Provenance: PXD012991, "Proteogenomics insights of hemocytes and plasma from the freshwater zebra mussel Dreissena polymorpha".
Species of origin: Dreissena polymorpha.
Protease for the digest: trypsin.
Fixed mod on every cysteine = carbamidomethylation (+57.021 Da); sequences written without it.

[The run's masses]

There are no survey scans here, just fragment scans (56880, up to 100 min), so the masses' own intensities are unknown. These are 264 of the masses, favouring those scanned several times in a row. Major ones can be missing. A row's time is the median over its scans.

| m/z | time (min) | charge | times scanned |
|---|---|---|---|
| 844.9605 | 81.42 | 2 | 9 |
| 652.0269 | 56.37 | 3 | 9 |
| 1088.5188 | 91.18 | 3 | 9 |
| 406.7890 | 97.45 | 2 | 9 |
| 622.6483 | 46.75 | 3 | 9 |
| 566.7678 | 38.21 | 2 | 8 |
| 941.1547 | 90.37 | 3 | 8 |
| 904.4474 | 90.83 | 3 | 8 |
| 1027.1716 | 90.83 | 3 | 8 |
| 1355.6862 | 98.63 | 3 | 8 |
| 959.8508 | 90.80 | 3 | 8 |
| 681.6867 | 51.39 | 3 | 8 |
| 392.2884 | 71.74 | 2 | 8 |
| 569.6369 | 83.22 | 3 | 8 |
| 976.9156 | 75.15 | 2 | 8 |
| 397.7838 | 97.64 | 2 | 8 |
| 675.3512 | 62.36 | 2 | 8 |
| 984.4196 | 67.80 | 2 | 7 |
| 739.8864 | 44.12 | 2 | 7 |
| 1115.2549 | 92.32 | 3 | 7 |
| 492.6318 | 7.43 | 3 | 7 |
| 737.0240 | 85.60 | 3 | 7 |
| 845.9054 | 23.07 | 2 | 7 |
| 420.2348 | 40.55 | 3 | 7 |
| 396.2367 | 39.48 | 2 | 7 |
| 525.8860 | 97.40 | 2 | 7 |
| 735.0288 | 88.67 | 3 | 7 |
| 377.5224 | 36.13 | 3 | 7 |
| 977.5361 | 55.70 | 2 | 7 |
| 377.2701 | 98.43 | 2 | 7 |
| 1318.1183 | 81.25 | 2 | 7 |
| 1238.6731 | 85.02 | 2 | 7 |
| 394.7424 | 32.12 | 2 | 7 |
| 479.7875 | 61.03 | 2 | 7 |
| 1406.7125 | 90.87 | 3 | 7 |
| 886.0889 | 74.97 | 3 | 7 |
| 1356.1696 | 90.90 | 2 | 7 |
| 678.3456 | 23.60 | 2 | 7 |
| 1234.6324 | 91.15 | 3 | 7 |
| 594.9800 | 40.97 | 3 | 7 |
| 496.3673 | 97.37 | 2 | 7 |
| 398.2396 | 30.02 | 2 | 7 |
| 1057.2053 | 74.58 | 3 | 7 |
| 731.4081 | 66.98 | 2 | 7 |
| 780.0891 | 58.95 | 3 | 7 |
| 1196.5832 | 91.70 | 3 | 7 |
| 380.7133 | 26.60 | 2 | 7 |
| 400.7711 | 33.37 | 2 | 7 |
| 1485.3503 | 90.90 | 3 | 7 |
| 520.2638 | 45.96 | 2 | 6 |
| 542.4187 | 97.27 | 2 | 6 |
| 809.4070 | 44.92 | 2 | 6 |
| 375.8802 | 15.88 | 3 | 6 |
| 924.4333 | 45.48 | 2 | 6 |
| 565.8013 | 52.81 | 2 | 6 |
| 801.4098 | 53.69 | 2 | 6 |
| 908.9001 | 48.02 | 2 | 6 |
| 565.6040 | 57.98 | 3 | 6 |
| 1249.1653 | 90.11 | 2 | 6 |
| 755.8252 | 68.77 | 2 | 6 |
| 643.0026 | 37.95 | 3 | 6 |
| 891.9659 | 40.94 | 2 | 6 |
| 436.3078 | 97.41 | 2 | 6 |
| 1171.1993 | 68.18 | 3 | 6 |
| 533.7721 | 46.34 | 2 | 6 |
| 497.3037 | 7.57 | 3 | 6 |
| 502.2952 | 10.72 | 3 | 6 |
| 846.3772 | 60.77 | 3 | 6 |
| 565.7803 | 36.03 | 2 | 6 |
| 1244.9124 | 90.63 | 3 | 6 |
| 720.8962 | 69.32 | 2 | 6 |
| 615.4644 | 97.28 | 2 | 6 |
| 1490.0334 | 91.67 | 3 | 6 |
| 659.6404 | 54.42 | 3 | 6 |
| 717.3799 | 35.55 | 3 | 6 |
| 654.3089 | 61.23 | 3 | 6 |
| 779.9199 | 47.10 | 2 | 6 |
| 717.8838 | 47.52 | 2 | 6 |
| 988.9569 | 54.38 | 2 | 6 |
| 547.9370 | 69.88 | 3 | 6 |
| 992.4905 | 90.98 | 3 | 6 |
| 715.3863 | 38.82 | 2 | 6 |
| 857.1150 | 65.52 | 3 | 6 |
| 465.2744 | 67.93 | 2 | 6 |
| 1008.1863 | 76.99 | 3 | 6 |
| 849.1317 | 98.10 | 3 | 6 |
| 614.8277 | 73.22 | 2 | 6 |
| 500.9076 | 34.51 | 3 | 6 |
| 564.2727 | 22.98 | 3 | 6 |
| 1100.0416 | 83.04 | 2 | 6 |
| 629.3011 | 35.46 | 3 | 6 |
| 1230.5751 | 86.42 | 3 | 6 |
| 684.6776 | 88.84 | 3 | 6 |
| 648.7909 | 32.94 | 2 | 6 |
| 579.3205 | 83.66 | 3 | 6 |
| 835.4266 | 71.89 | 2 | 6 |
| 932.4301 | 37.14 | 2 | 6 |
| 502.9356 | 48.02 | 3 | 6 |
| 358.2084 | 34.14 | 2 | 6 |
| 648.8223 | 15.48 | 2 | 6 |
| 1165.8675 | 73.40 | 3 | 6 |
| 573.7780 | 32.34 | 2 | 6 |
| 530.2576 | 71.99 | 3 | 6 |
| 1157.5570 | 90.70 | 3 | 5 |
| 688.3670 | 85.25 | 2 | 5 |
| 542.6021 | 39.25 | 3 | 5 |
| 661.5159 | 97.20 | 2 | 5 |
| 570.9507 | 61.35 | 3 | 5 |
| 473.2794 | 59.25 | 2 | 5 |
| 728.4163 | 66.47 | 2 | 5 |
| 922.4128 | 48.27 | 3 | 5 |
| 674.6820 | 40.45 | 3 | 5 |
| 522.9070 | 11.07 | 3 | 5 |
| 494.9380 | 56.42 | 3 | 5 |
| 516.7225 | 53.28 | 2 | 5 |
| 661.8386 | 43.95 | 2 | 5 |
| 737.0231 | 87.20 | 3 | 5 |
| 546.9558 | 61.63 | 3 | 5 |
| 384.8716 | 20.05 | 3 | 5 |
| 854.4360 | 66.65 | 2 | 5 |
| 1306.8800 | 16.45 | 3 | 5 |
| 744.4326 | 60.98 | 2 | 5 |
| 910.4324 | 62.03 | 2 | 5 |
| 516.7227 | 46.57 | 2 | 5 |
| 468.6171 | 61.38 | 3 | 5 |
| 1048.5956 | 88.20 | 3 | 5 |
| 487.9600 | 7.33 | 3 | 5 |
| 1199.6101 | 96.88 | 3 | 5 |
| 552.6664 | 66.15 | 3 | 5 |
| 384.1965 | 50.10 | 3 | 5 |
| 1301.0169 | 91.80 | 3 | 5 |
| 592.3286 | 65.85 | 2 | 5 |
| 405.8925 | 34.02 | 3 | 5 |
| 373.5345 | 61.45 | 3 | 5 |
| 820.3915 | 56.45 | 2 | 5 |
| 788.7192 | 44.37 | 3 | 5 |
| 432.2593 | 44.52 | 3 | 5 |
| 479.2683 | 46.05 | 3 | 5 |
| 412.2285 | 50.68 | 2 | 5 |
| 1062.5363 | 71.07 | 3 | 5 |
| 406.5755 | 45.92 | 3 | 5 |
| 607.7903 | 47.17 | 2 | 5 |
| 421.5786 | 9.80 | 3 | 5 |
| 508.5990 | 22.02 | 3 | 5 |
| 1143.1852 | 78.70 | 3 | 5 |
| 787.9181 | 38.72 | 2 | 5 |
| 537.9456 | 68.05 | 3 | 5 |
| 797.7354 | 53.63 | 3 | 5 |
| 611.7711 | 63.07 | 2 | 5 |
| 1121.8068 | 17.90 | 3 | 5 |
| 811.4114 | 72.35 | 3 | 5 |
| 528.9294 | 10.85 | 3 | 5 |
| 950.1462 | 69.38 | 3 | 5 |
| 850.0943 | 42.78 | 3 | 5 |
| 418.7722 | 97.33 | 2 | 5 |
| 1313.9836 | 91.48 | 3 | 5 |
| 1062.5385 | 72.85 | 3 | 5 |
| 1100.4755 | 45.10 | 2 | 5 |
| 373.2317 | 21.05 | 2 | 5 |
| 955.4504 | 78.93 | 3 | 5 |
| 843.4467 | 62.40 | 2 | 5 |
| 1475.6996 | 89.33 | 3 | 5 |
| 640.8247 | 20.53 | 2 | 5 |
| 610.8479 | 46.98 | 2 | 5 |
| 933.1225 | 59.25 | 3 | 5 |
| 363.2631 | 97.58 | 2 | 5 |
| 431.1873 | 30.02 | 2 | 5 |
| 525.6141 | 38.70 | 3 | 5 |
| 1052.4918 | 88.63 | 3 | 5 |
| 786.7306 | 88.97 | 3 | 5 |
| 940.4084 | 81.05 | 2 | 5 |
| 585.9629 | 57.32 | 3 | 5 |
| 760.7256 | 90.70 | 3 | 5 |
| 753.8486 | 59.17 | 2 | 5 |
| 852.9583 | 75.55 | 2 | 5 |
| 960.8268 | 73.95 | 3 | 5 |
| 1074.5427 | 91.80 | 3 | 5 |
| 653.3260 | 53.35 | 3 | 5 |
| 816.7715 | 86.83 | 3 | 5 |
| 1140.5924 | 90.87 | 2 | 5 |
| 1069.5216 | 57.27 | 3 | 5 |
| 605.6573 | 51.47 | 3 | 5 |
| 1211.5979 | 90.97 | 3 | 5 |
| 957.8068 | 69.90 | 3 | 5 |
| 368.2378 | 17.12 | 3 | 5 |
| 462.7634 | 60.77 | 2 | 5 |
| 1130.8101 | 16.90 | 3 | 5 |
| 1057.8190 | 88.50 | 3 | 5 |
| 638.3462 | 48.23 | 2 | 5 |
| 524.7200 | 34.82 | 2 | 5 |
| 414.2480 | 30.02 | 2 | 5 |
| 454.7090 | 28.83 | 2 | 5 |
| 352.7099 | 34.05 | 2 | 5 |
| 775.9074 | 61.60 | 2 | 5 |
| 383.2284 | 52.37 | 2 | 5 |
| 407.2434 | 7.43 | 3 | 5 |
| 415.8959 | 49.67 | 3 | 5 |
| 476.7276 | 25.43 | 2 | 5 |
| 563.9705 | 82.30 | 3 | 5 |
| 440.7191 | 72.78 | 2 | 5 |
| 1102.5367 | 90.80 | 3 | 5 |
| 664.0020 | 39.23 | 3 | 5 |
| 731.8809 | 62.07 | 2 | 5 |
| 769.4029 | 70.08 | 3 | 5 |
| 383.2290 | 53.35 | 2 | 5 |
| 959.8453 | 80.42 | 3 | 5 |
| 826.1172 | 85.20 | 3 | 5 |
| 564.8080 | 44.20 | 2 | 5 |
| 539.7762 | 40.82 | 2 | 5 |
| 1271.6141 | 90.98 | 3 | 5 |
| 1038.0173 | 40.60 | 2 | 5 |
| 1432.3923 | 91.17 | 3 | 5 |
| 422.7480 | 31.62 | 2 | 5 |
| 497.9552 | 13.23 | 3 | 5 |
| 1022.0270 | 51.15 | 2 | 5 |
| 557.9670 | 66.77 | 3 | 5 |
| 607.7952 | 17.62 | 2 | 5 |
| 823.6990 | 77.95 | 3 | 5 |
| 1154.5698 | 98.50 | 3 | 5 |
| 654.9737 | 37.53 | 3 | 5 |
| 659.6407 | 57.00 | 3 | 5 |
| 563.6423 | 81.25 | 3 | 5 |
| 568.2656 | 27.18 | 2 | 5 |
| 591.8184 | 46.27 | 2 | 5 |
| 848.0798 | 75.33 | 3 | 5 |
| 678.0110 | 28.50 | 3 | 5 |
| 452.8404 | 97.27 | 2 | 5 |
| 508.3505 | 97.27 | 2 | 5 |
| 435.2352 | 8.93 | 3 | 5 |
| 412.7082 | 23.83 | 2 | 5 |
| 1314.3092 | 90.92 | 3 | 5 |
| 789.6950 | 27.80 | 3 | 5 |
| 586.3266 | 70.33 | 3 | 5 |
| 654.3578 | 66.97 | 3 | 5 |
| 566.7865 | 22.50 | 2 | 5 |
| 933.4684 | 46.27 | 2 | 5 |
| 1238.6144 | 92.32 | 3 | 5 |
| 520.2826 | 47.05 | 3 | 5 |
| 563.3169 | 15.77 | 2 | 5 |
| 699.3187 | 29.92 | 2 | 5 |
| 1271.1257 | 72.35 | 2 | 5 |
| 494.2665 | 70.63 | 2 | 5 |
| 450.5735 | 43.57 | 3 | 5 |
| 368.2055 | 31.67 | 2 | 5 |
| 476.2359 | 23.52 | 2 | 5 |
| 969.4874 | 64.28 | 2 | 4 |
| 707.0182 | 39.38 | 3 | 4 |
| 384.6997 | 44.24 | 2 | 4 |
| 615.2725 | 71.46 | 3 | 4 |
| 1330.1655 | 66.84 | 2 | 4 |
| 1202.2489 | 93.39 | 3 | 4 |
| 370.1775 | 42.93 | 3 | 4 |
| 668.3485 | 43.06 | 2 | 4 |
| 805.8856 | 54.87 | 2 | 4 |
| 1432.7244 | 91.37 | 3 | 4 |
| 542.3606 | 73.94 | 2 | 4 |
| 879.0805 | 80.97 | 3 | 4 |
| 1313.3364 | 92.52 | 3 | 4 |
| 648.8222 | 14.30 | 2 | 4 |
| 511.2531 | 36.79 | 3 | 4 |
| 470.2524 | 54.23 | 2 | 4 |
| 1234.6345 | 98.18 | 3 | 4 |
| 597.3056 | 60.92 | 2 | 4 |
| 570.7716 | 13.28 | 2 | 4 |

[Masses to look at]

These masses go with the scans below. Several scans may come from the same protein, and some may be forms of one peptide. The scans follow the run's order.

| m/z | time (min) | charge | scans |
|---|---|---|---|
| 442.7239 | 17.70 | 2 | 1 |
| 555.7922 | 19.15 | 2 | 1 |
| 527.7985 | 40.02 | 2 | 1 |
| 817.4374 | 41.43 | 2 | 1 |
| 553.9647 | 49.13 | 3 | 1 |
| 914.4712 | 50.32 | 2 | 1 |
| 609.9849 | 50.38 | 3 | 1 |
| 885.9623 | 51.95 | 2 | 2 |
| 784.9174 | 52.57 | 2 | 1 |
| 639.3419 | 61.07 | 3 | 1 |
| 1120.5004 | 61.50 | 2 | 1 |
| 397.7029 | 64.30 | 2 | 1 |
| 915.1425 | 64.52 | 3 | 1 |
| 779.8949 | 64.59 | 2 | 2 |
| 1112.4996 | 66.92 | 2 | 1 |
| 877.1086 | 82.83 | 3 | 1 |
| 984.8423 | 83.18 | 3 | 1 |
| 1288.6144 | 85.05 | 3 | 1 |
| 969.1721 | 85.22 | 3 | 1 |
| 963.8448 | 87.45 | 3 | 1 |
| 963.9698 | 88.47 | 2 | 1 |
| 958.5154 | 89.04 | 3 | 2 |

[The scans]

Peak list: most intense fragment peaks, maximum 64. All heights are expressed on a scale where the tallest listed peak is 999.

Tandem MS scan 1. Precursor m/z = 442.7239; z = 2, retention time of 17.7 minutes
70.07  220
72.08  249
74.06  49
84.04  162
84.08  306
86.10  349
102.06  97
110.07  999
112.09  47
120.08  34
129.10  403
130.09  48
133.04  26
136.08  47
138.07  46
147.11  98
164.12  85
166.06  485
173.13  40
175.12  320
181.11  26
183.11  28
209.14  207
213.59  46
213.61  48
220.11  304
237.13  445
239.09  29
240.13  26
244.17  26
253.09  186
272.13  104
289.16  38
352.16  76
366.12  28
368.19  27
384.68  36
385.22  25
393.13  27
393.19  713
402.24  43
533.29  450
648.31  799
Possible peptides:
1. VHDMINR (confidence 0.99)
Protein: RNA helicase (DPMN_140832, A0A9D4G8B3)
Ions assigned:
* 175.12 = y1
* 289.16 = y2
* 402.24 = y3
* 533.29 = y4
* 648.31 = y5
* 393.19 = y6++
* 237.13 = b2
* 352.16 = b3
* 272.13 = y2-NH3
* 385.22 = y3-NH3
* 384.68 = y6-NH3++
* 209.14 = a2
* 253.09 = HD internal
* 72.08 = imm V
* 86.10 = imm L/I
* 110.07 = imm H
* 112.09 = imm R-NH3

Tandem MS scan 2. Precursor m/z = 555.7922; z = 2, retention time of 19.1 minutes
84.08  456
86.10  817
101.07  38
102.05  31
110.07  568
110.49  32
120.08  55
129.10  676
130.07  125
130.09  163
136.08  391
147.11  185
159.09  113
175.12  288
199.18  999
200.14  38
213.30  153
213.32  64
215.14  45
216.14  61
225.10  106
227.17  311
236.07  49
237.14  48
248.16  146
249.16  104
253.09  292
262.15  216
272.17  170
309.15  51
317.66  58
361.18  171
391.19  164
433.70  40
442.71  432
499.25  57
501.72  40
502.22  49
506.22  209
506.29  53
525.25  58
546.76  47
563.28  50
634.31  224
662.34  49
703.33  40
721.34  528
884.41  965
Possible peptides:
1. LIYSKDESR (confidence 0.99)
Protein: Tetratricopeptide SHNi-TPR domain-containing protein (DPMN_192605, A0A9D3Y3S3)
Ions assigned:
* 175.12 = y1
* 262.15 = y2
* 391.19 = y3
* 506.22 = y4
* 634.31 = y5
* 317.66 = y5++
* 721.34 = y6
* 361.18 = y6++
* 884.41 = y7
* 442.71 = y7++
* 499.25 = y8++
* 227.17 = b2
* 309.15 = y5-NH3++
* 703.33 = y6-H2O
* 433.70 = y7-H2O++
* 199.18 = a2
* 216.14 = SK internal
* 84.08 = imm K-NH3
* 86.10 = imm L/I
* 102.05 = imm E
* 136.08 = imm Y

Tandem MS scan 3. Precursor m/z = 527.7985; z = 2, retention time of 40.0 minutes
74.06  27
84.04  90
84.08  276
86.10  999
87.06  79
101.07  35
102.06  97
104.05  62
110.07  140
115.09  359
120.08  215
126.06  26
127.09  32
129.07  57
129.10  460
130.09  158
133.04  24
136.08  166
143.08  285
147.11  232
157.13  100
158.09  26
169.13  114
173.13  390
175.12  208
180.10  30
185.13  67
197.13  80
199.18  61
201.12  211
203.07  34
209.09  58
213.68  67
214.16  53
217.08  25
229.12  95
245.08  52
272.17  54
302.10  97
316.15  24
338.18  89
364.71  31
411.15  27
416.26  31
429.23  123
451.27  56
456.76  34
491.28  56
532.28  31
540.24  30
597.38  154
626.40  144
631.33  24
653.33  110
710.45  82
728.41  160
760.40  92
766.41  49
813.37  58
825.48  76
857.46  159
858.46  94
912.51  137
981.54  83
Possible peptides:
1. AASDISHLIK (confidence 0.99)
Protein: Tetratricopeptide SHNi-TPR domain-containing protein (DPMN_192605, A0A9D3Y3S3)
Ions assigned:
* 147.11 = y1
* 597.38 = y5
* 710.45 = y6
* 825.48 = y7
* 912.51 = y8
* 456.76 = y8++
* 143.08 = b2
* 129.10 = y1-H2O
* 130.09 = y1-NH3
* 115.09 = a2
* 316.15 = SDI internal
* 338.18 = ISH internal
* 451.27 = ISHL internal
* 84.08 = imm K-NH3
* 86.10 = imm L/I
* 110.07 = imm H

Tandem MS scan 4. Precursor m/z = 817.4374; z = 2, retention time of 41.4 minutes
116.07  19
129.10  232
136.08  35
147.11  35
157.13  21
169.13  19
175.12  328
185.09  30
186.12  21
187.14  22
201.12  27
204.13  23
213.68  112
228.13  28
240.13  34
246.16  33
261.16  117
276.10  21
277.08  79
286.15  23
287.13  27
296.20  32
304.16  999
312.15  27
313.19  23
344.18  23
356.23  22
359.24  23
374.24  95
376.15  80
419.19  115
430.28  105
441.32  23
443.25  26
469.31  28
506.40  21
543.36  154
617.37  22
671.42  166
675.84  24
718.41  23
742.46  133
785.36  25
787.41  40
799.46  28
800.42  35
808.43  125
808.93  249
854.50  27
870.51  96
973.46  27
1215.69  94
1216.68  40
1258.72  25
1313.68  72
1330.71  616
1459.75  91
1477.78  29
Possible peptides:
1. KGVAINFITRDDER (confidence 0.90)
Protein: RNA helicase (DPMN_140832, A0A9D4G8B3)
Ions assigned:
* 175.12 = y1
* 304.16 = y2
* 419.19 = y3
* 186.12 = b2
* 356.23 = b4
* 469.31 = b5
* 1215.69 = b11
* 1330.71 = b12
* 1459.75 = b13
* 286.15 = y2-H2O
* 287.13 = y2-NH3
* 1313.68 = b12-NH3
* 441.32 = a5
* 808.43 = prec-H2O++
* 808.93 = prec-NH3++
* 228.13 = IN internal

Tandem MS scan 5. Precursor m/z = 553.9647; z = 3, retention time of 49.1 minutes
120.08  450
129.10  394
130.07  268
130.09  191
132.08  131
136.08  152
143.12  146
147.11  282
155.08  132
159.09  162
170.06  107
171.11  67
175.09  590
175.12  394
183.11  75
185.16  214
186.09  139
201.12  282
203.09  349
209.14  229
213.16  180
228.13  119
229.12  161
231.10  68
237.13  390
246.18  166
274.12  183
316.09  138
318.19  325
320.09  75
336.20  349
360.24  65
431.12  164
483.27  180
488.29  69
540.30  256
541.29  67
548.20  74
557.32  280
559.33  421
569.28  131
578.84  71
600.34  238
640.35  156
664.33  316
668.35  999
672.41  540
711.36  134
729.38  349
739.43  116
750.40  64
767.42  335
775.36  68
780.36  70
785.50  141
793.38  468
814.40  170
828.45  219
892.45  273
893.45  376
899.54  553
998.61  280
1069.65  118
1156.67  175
Possible peptides:
1. MAATESAVNILAQGKR (confidence 0.99)
Protein: Tetratricopeptide SHNi-TPR domain-containing protein (DPMN_192605, A0A9D3Y3S3)
Ions assigned:
* 175.12 = y1
* 360.24 = y3
* 488.29 = y4
* 559.33 = y5
* 672.41 = y6
* 785.50 = y7
* 899.54 = y8
* 998.61 = y9
* 1069.65 = y10
* 1156.67 = y11
* 578.84 = y11++
* 203.09 = b2
* 274.12 = b3
* 175.09 = a2
Looks chimeric with: HVVFGQVVEGM(ox)DVVK (3+, m/z 553.62): y1 147.11, b2 237.13, y2 246.18, b3 336.20, b4 483.27, b5 540.30, y6 664.33, b6 668.35, b7 767.42, y7 793.38, y8 892.45

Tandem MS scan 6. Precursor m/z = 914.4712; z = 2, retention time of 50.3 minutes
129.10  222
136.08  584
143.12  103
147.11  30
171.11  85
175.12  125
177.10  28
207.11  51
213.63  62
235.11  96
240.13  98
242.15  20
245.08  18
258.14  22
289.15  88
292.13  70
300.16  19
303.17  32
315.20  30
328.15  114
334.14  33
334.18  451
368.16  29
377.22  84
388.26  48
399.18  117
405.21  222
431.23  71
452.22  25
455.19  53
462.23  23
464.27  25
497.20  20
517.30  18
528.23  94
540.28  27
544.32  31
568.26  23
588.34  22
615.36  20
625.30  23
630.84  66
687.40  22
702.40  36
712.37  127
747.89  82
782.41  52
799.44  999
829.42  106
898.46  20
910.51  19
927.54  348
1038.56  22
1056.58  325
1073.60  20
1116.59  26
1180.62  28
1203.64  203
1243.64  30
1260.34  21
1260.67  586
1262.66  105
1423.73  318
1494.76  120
Possible peptides: no reliable match

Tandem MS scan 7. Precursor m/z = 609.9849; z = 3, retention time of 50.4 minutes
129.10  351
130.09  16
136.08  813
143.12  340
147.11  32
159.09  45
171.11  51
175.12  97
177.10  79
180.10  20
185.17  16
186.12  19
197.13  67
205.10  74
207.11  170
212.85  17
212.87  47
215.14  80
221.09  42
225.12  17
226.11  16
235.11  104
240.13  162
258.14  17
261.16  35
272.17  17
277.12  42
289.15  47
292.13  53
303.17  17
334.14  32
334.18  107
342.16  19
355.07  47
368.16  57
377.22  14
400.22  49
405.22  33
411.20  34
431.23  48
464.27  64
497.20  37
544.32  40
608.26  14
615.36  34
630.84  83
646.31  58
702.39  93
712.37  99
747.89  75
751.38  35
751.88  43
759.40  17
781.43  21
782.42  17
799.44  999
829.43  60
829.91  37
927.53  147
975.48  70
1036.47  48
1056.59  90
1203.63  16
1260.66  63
Possible peptides: unassigned

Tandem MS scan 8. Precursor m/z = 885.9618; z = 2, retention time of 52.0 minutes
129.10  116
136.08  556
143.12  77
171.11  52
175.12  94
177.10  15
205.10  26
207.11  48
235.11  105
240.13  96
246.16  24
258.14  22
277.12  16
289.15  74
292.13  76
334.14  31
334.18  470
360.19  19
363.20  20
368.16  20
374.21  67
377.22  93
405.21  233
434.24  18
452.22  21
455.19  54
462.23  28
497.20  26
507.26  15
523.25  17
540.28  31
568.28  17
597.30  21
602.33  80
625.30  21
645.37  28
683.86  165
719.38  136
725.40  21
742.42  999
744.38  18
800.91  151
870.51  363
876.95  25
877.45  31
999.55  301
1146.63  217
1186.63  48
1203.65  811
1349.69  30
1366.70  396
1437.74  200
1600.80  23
Possible peptides:
1. GIYAYGFEKPSAIQAR (confidence 0.99)
Protein: RNA helicase (DPMN_140832, A0A9D4G8B3)
Ions assigned:
* 175.12 = y1
* 246.16 = y2
* 374.21 = y3
* 645.37 = y6
* 742.42 = y7
* 870.51 = y8
* 999.55 = y9
* 1146.63 = y10
* 1203.65 = y11
* 602.33 = y11++
* 1366.70 = y12
* 683.86 = y12++
* 1437.74 = y13
* 719.38 = y13++
* 1600.80 = y14
* 800.91 = y14++
* 171.11 = b2
* 334.18 = b3
* 405.21 = b4
* 568.28 = b5
* 625.30 = b6
* 1186.63 = y11-NH3
* 1349.69 = y12-NH3
* 143.12 = a2
* 377.22 = a4
* 540.28 = a5
* 597.30 = a6
* 876.95 = prec-H2O++
* 877.45 = prec-NH3++
* 177.10 = GF-CO internal
* 205.10 = GF internal
* 207.11 = YA-CO internal
* 235.11 = YA internal
* 240.13 = EK-H2O internal
* 258.14 = EK internal
* 277.12 = FE internal
* 292.13 = AYG internal
* 334.14 = GFE internal
* 368.16 = YGF internal
* 455.19 = YAYG internal
* 462.23 = GFEK internal
* 497.20 = YGFE internal
* 136.08 = imm Y

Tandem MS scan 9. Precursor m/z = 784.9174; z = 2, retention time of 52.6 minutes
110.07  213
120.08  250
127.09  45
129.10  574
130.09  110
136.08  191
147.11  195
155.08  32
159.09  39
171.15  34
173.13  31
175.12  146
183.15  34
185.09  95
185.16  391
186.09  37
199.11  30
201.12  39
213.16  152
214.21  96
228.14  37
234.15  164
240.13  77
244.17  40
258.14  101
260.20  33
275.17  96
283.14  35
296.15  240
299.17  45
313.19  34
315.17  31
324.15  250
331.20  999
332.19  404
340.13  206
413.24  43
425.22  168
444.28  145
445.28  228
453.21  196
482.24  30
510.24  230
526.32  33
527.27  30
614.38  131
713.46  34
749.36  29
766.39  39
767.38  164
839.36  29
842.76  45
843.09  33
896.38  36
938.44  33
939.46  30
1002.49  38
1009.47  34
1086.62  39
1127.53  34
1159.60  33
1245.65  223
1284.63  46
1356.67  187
Possible peptides:
1. IVGDDNNQVGLIPSK (confidence 0.99)
Protein: MAGUK p55 subfamily member 6 (DPMN_188055, A0A9D4DQ46)
Ions assigned:
* 147.11 = y1
* 234.15 = y2
* 331.20 = y3
* 444.28 = y4
* 614.38 = y6
* 713.46 = y7
* 1356.67 = y13
* 213.16 = b2
* 129.10 = y1-H2O
* 130.09 = y1-NH3
* 313.19 = y3-H2O
* 839.36 = b8-NH3
* 938.44 = b9-NH3
* 185.16 = a2

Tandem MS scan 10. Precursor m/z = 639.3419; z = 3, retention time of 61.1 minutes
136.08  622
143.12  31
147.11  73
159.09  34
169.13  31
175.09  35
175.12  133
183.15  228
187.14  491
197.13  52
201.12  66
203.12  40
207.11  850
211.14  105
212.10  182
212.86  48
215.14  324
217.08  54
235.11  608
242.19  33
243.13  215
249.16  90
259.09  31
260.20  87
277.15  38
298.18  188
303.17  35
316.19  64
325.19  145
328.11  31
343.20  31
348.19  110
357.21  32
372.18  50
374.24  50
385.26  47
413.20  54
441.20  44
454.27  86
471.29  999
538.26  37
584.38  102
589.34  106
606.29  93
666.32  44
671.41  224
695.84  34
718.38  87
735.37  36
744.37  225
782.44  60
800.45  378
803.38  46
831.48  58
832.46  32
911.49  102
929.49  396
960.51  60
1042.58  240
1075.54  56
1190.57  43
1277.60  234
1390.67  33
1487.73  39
Possible peptides:
1. TLTLPISDDELEGTQKR (confidence 0.90)
Protein: DNA-directed RNA polymerase subunit beta (DPMN_167038, A0A9D4EY13)
Ions assigned:
* 175.12 = y1
* 589.34 = y5
* 718.38 = y6
* 831.48 = y7
* 960.51 = y8
* 1075.54 = y9
* 538.26 = y9++
* 1190.57 = y10
* 1277.60 = y11
* 1390.67 = y12
* 695.84 = y12++
* 1487.73 = y13
* 744.37 = y13++
* 215.14 = b2
* 316.19 = b3
* 735.37 = y13-H2O++
* 197.13 = b2-H2O
* 298.18 = b3-H2O
* 187.14 = a2
* 372.18 = ELE internal
* 413.20 = PISD internal
Looks chimeric with: AYLEESLPNLK (2+, m/z 638.84): y1 147.11, b2 235.11, y2 260.20, b3 348.19, y3 374.24, y4 471.29, y5 584.38, y6 671.41, y7 800.45, y8 929.49, y9 1042.58

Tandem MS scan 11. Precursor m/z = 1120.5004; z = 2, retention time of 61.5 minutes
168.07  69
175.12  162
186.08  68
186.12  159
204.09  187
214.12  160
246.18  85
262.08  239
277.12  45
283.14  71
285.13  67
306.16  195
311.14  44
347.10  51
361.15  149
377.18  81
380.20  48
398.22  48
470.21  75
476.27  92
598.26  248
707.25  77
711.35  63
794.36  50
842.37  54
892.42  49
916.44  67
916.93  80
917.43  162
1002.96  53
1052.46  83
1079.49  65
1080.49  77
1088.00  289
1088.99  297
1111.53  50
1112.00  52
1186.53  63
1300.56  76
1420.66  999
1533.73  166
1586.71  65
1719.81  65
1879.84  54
Possible peptides:
1. NM(ox)VCGEIPTAVNQFQEACR (confidence 0.90)
Protein: Tetratricopeptide SHNi-TPR domain-containing protein (DPMN_192605, A0A9D3Y3S3)
Ions assigned:
* 175.12 = y1
* 1052.46 = y8
* 1420.66 = y12
* 1719.81 = y15
* 1879.84 = y16
* 262.08 = b2
* 361.15 = b3
* 707.25 = b6
* 347.10 = CGE internal

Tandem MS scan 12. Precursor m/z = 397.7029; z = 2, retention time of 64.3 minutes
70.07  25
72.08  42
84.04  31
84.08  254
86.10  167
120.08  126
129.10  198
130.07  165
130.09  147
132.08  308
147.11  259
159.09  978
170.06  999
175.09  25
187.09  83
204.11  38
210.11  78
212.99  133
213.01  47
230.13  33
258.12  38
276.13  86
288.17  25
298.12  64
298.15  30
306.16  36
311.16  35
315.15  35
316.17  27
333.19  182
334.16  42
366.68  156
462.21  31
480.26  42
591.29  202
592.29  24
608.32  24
Possible peptides: no confident match

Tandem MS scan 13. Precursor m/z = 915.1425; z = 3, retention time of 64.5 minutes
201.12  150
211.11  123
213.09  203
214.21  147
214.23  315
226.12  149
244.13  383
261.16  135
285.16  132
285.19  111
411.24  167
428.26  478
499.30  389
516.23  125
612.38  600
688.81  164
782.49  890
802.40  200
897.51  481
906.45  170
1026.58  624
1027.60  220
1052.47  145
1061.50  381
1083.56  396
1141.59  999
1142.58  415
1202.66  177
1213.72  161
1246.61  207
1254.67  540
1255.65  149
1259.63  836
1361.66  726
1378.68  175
Possible peptides:
1. ETVQGMRPAIYDKLDEDGIIAPGVR (confidence 0.90)
Protein: DNA-directed RNA polymerase subunit beta (DPMN_167038, A0A9D4EY13)
Ions assigned:
* 428.26 = y4
* 499.30 = y5
* 612.38 = y6
* 782.49 = y8
* 897.51 = y9
* 1141.59 = y11
* 1254.67 = y12
* 802.40 = b7
* 1083.56 = b10
* 1246.61 = b11
* 1361.66 = b12
* 411.24 = y4-NH3
* 213.09 = b2-H2O
* 201.12 = TV internal
* 226.12 = APG internal
* 244.13 = DK internal
* 285.16 = VQG internal

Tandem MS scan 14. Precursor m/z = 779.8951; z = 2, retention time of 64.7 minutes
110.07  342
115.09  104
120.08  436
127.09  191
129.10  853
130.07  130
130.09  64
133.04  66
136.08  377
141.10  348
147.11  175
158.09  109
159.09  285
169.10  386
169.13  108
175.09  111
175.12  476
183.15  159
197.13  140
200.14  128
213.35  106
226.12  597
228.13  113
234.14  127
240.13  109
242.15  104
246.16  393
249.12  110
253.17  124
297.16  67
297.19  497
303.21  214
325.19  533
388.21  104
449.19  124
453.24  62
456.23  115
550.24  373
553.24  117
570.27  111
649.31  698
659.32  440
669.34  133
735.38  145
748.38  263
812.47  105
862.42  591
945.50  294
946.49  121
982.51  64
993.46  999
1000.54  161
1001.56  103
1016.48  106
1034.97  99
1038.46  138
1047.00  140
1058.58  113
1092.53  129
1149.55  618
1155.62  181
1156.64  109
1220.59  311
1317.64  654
Possible peptides:
1. AGIPAGVMNVVTCNR (confidence 0.99)
Protein: Succinate-semialdehyde dehydrogenase, mitochondrial (DPMN_108850, A0A9D4QLL3)
Ions assigned:
* 175.12 = y1
* 449.19 = y3
* 550.24 = y4
* 649.31 = y5
* 748.38 = y6
* 862.42 = y7
* 993.46 = y8
* 1092.53 = y9
* 1149.55 = y10
* 1220.59 = y11
* 1317.64 = y12
* 659.32 = y12++
* 242.15 = b3
* 158.09 = y1-NH3
* 226.12 = PAG internal
* 228.13 = AGV internal
* 325.19 = PAGV internal
* 456.23 = PAGVM internal
* 570.27 = PAGVMN internal
* 133.04 = imm C(cam)

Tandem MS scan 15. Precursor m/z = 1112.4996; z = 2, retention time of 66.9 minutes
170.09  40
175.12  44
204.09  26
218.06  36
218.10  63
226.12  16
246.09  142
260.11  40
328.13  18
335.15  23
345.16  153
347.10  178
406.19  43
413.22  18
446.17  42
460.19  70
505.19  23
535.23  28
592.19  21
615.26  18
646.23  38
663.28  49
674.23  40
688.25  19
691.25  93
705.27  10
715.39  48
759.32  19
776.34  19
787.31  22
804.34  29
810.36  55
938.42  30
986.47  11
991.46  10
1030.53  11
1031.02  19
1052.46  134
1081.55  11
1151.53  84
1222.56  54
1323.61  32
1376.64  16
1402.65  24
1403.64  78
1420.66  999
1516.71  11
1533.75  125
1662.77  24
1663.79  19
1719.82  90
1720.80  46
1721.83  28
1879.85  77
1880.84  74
Against scan 11, the neutral mass is about 16.00 Da lighter. The peaks in common include that scan's y1, y8, y12, y15 and y16. Moved by the same mass: scan 11's b2 to 246.09, b3 to 345.16, b6 to 691.25.
Possible peptides:
1. NMVCGEIPTAVNQFQEACR (confidence 0.99)
Protein: Tetratricopeptide SHNi-TPR domain-containing protein (DPMN_192605, A0A9D3Y3S3)
Ions assigned:
* 175.12 = y1
* 335.15 = y2
* 406.19 = y3
* 535.23 = y4
* 810.36 = y6
* 938.42 = y7
* 1052.46 = y8
* 1151.53 = y9
* 1222.56 = y10
* 1323.61 = y11
* 1420.66 = y12
* 1533.75 = y13
* 1719.82 = y15
* 1879.85 = y16
* 246.09 = b2
* 345.16 = b3
* 505.19 = b4
* 691.25 = b6
* 804.34 = b7
* 1402.65 = y12-H2O
* 1403.64 = y12-NH3
* 1516.71 = y13-NH3
* 328.13 = b3-NH3
* 674.23 = b6-NH3
* 787.31 = b7-NH3
* 218.10 = a2
* 776.34 = a7
* 218.06 = CG internal
* 260.11 = VC internal
* 347.10 = CGE internal
* 446.17 = VCGE internal
* 460.19 = CGEI internal

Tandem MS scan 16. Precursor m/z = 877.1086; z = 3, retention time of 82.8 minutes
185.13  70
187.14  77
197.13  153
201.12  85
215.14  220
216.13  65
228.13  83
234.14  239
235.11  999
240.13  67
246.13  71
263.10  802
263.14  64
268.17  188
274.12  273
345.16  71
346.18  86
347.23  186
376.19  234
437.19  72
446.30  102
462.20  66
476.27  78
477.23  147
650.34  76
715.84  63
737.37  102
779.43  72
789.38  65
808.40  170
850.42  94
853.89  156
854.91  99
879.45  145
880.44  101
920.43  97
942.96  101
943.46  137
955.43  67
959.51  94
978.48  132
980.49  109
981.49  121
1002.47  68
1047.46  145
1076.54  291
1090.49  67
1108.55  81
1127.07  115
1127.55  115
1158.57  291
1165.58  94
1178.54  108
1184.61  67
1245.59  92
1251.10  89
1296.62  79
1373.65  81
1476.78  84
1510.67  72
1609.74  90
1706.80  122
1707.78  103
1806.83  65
Possible peptides:
1. DFLTPVAWYEDREVQGFEVISK at M+1 (confidence 0.90)
Protein: Homogentisate 1,2-dioxygenase (DPMN_052066, A0A9D4CKA8)
Ions assigned:
* 234.14 = y2
* 347.23 = y3
* 446.30 = y4
* 779.43 = y7
* 942.96 = y15++
* 978.48 = y16++
* 1076.54 = y18++
* 1127.07 = y19++
* 263.10 = b2
* 376.19 = b3
* 477.23 = b4
* 216.13 = y2-H2O
* 215.14 = y4-NH3++
* 235.11 = a2
* 197.13 = PV internal
* 201.12 = IS internal
* 228.13 = VQ internal
* 268.17 = PVA internal
* 462.20 = QGFE internal
* 943.46 = y15++ isotope

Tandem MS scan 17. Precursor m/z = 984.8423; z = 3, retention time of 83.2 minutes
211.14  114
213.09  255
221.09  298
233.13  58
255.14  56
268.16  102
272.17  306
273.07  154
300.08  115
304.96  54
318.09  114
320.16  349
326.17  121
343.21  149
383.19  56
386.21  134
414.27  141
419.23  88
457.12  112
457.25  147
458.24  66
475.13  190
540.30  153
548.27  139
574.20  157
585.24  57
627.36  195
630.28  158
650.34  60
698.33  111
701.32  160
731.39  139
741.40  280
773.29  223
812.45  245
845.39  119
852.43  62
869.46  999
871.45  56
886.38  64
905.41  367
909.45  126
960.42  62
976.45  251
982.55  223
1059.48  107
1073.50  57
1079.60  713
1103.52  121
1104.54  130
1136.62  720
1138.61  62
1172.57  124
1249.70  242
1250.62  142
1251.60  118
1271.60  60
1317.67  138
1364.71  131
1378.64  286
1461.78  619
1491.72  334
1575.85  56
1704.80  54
Possible peptides:
1. GYVVEVFDGHFQLPDLGPIGANGLANPR (confidence 0.99)
Protein: Homogentisate 1,2-dioxygenase (DPMN_052066, A0A9D4CKA8)
Ions assigned:
* 272.17 = y2
* 386.21 = y3
* 457.25 = y4
* 627.36 = y6
* 741.40 = y7
* 812.45 = y8
* 869.46 = y9
* 982.55 = y10
* 1079.60 = y11
* 540.30 = y11++
* 1136.62 = y12
* 1249.70 = y13
* 1364.71 = y14
* 1461.78 = y15
* 731.39 = y15++
* 221.09 = b2
* 320.16 = b3
* 419.23 = b4
* 548.27 = b5
* 909.45 = b8
* 1103.52 = b10
* 1378.64 = b12
* 1491.72 = b13
* 255.14 = y2-NH3
* 852.43 = y9-NH3
* 211.14 = LP internal
* 213.09 = PD internal
* 268.16 = LGP internal
* 326.17 = LPD internal
* 383.19 = PDLG internal

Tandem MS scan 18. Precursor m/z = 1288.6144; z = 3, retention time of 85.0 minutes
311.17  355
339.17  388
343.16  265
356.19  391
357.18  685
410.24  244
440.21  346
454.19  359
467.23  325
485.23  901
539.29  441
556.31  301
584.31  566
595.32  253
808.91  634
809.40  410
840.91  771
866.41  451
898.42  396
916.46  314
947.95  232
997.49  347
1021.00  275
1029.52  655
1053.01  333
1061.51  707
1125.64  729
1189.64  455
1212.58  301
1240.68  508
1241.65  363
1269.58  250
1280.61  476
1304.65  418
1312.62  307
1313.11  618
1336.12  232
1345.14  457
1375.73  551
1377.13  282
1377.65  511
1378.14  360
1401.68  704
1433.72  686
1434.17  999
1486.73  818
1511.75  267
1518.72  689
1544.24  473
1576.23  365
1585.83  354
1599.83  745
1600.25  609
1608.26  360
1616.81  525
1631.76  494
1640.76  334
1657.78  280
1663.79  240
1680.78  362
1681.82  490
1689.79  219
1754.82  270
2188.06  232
Possible peptides:
1. GGIQEVQDGIIESNWDQVVDNFDDM(ox)NLREELLR at M+1 (confidence 0.85)
2. GGIQEVQ(deam)DGIIESNWDQVVDNFDDM(ox)NLREELLR (confidence 0.05)
Protein: RNA helicase (DPMN_140832, A0A9D4G8B3)
Ions assigned (best match):
* 1189.64 = y9
* 595.32 = y9++
* 1304.65 = y10
* 1680.78 = y13
* 840.91 = y13++
* 898.42 = y14++
* 947.95 = y15++
* 1061.51 = y17++
* 1312.62 = y21++
* 1377.13 = y22++
* 1518.72 = y25++
* 1576.23 = y26++
* 1689.79 = y28++
* 356.19 = b4
* 485.23 = b5
* 584.31 = b6
* 997.49 = b10
* 1125.64 = y9-CH4SO
* 1401.68 = y11-H2O
* 1616.81 = y13-CH4SO
* 1663.79 = y13-NH3
* 808.91 = y13-CH4SO++
* 1029.52 = y17-CH4SO++
* 1053.01 = y17-NH3++
* 1280.61 = y21-CH4SO++
* 1486.73 = y25-CH4SO++
* 1544.24 = y26-CH4SO++
* 1631.76 = y27-NH3++
* 339.17 = b4-NH3
* 467.23 = b5-H2O
* 866.41 = b9-H2O
* 556.31 = a6
* 343.16 = VQD internal
* 357.18 = QEV internal
* 1313.11 = y21++ isotope

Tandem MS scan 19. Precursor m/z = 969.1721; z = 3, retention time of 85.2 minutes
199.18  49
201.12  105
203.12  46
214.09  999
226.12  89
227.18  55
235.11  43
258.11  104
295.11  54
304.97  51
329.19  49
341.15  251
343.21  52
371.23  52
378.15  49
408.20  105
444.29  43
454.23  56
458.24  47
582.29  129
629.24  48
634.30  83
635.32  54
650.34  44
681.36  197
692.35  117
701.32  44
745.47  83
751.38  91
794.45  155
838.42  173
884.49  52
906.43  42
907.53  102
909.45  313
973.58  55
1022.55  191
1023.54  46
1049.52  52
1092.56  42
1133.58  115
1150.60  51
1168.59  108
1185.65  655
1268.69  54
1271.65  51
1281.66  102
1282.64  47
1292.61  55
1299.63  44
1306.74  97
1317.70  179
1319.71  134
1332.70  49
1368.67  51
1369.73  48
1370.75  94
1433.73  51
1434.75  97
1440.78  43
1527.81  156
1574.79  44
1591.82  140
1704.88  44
Possible peptides:
1. FM(ox)PQDIQVILLSATM(ox)PDEVLEVTKR (confidence 0.90)
Protein: RNA helicase (DPMN_140832, A0A9D4G8B3)
Ions assigned:
* 745.47 = y6
* 973.58 = y8
* 1185.65 = y10
* 1332.70 = y11
* 1433.73 = y12
* 1591.82 = y14
* 1704.88 = y15
* 295.11 = b2
* 1268.69 = y11-CH4SO
* 1440.78 = y13-CH4SO
* 1527.81 = y14-CH4SO
* 1574.79 = y14-NH3
* 1370.75 = y24-H2O++

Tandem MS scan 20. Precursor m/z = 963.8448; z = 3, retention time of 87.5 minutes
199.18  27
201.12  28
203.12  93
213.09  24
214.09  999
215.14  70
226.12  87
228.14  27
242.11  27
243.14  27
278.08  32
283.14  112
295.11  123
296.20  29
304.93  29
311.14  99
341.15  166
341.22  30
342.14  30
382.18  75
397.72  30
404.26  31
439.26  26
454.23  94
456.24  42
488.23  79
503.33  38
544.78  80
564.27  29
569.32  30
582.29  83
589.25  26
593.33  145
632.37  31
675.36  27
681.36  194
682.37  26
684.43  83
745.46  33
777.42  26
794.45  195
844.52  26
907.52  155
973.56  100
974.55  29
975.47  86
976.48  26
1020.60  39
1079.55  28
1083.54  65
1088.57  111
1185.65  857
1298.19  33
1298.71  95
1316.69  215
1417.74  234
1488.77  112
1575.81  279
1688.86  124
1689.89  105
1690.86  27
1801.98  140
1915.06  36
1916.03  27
Against scan 19, the neutral mass is about 15.98 Da lighter. Recurring here: that scan's b2, y6, y8 and y10. Shifted by that mass: that scan's y12 to 1417.74, y14 to 1575.81, y15 to 1688.86.
Possible peptides:
1. FM(ox)PQDIQVILLSATMPDEVLEVTKR (confidence 0.99)
Protein: RNA helicase (DPMN_140832, A0A9D4G8B3)
Ions assigned:
* 404.26 = y3
* 503.33 = y4
* 632.37 = y5
* 745.46 = y6
* 844.52 = y7
* 973.56 = y8
* 1185.65 = y10
* 593.33 = y10++
* 1316.69 = y11
* 1417.74 = y12
* 1488.77 = y13
* 1575.81 = y14
* 1688.86 = y15
* 1801.98 = y16
* 1915.06 = y17
* 1298.19 = y23++
* 295.11 = b2
* 975.47 = b8
* 201.12 = LS internal
* 213.09 = PD internal
* 215.14 = LE-CO internal
* 226.12 = PQ internal
* 228.14 = QV internal
* 243.14 = LE internal
* 341.15 = PQD internal
* 341.22 = IQV internal
* 454.23 = PQDI internal
* 456.24 = DIQV internal
* 582.29 = PQDIQ internal
* 681.36 = PQDIQV internal

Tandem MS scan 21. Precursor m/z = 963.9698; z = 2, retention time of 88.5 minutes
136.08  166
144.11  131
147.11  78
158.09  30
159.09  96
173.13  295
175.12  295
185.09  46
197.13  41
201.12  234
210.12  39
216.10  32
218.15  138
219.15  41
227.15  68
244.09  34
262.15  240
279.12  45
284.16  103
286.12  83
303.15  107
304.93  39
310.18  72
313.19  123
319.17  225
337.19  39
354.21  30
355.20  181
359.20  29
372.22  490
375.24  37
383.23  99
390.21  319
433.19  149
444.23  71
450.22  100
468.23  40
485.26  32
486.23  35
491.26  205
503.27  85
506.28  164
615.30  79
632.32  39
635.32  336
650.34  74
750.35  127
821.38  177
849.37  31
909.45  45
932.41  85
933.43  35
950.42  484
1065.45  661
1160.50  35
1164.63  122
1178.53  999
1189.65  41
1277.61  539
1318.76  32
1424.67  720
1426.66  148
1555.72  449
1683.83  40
Possible peptides:
1. SIK(carb)MFVLDEADEMLSR (confidence 0.90)
Protein: RNA helicase (DPMN_140832, A0A9D4G8B3)
Ions assigned:
* 175.12 = y1
* 262.15 = y2
* 375.24 = y3
* 506.28 = y4
* 635.32 = y5
* 750.35 = y6
* 821.38 = y7
* 950.42 = y8
* 1065.45 = y9
* 1178.53 = y10
* 1277.61 = y11
* 1424.67 = y12
* 1555.72 = y13
* 201.12 = b2
* 372.22 = b3
* 503.27 = b4
* 650.34 = b5
* 158.09 = y1-NH3
* 932.41 = y8-H2O
* 354.21 = b3-H2O
* 355.20 = b3-NH3
* 485.26 = b4-H2O
* 486.23 = b4-NH3
* 632.32 = b5-H2O
* 173.13 = a2
* 279.12 = MF internal
* 303.15 = K(carb)M internal
* 450.22 = K(carb)MF internal

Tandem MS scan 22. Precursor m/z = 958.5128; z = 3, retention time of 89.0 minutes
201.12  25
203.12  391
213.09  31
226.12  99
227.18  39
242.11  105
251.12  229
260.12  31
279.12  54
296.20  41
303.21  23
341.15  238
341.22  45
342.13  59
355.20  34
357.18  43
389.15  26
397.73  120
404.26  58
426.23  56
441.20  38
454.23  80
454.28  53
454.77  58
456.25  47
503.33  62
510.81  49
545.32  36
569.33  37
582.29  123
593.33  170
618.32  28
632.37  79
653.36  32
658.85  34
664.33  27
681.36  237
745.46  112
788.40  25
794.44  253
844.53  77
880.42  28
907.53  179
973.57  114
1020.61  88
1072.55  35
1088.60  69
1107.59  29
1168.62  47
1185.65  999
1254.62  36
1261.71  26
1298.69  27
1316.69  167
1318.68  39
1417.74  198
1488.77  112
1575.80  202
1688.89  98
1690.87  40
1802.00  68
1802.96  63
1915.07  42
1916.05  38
Against scan 20, this peptide measures about 16.00 Da lighter. The peaks in common include scan 20's y8, y10++, y11, y12, y13, y14, y16 and y17. Shifted by that mass: scan 20's b2 to 279.12.
Possible peptides:
1. FMPQDIQVILLSATMPDEVLEVTKR (confidence 0.99)
Protein: RNA helicase (DPMN_140832, A0A9D4G8B3)
Ions assigned:
* 303.21 = y2
* 404.26 = y3
* 503.33 = y4
* 632.37 = y5
* 745.46 = y6
* 844.53 = y7
* 973.57 = y8
* 1088.60 = y9
* 593.33 = y10++
* 1316.69 = y11
* 658.85 = y11++
* 1417.74 = y12
* 1488.77 = y13
* 1575.80 = y14
* 788.40 = y14++
* 1802.00 = y16
* 1915.07 = y17
* 279.12 = b2
* 1072.55 = b9
* 1185.65 = b10
* 1688.89 = b15
* 1298.69 = y11-H2O
* 1168.62 = b10-NH3
* 251.12 = a2
* 201.12 = LS internal
* 213.09 = PD internal
* 226.12 = PQ internal
* 227.18 = IL internal
* 242.11 = SAT-H2O internal
* 260.12 = SAT internal
* 341.15 = PQD internal
* 341.22 = IQV internal
* 342.13 = PDE internal
* 357.18 = QDI internal
* 441.20 = PDEV internal
* 454.23 = PQDI internal
* 456.25 = DIQV internal
* 582.29 = PQDIQ internal
* 681.36 = PQDIQV internal

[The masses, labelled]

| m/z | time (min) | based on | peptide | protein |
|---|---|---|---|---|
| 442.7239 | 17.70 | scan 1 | VHDMINR | RNA helicase (A0A9D4G8B3) |
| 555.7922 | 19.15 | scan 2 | LIYSKDESR | Tetratricopeptide SHNi-TPR domain-containing protein (A0A9D3Y3S3) |
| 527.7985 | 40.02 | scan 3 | AASDISHLIK | Tetratricopeptide SHNi-TPR domain-containing protein (A0A9D3Y3S3) |
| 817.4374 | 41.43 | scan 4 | KGVAINFITRDDER | RNA helicase (A0A9D4G8B3) |
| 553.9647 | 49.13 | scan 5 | MAATESAVNILAQGKR | Tetratricopeptide SHNi-TPR domain-containing protein (A0A9D3Y3S3) |
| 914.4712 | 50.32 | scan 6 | no label | - |
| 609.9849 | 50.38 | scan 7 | no label | - |
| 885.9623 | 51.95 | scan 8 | GIYAYGFEKPSAIQAR | RNA helicase (A0A9D4G8B3) |
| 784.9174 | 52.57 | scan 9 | IVGDDNNQVGLIPSK | MAGUK p55 subfamily member 6 (A0A9D4DQ46) |
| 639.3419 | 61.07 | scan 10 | TLTLPISDDELEGTQKR | DNA-directed RNA polymerase subunit beta (A0A9D4EY13) |
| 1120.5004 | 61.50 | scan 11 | NM(ox)VCGEIPTAVNQFQEACR | Tetratricopeptide SHNi-TPR domain-containing protein (A0A9D3Y3S3) |
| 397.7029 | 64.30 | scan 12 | no label | - |
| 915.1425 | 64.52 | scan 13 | ETVQGMRPAIYDKLDEDGIIAPGVR | DNA-directed RNA polymerase subunit beta (A0A9D4EY13) |
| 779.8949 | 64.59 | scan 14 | AGIPAGVMNVVTCNR | Succinate-semialdehyde dehydrogenase, mitochondrial (A0A9D4QLL3) |
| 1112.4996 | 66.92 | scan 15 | NMVCGEIPTAVNQFQEACR | Tetratricopeptide SHNi-TPR domain-containing protein (A0A9D3Y3S3) |
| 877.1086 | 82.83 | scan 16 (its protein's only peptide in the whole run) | DFLTPVAWYEDREVQGFEVISK at M+1 | Homogentisate 1,2-dioxygenase (A0A9D4CKA8) (rests on one peptide) |
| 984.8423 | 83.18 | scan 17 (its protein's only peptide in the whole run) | GYVVEVFDGHFQLPDLGPIGANGLANPR | Homogentisate 1,2-dioxygenase (A0A9D4CKA8) (rests on one peptide) |
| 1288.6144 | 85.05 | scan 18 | GGIQEVQDGIIESNWDQVVDNFDDM(ox)NLREELLR at M+1 | RNA helicase (A0A9D4G8B3) |
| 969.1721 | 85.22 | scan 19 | FM(ox)PQDIQVILLSATM(ox)PDEVLEVTKR | RNA helicase (A0A9D4G8B3) |
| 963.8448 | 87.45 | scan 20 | FM(ox)PQDIQVILLSATMPDEVLEVTKR | RNA helicase (A0A9D4G8B3) |
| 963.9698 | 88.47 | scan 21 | SIK(carb)MFVLDEADEMLSR | RNA helicase (A0A9D4G8B3) |
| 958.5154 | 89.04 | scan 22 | FMPQDIQVILLSATMPDEVLEVTKR | RNA helicase (A0A9D4G8B3) |

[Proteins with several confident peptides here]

- Scans 1, 4, 8, 18, 19, 20, 21 and 22: 6 peptides of RNA helicase (DPMN_140832, A0A9D4G8B3). These scans cover residues 16-64, 165-171, 178-193, 205-229 and 372-385 of its 409 residues.
- Scans 2, 3, 5, 11 and 15: 4 peptides of Tetratricopeptide SHNi-TPR domain-containing protein (DPMN_192605, A0A9D3Y3S3). These scans cover residues 15-49, 424-432 and 607-616 of its 663 residues.
- Scans 10 and 13: 2 peptides of DNA-directed RNA polymerase subunit beta (DPMN_167038, A0A9D4EY13). These scans cover residues 838-862 and 873-889 of its 1177 residues.
- Scans 16 and 17: 2 peptides of Homogentisate 1,2-dioxygenase (DPMN_052066, A0A9D4CKA8). These scans cover residues 123-172 of its 337 residues.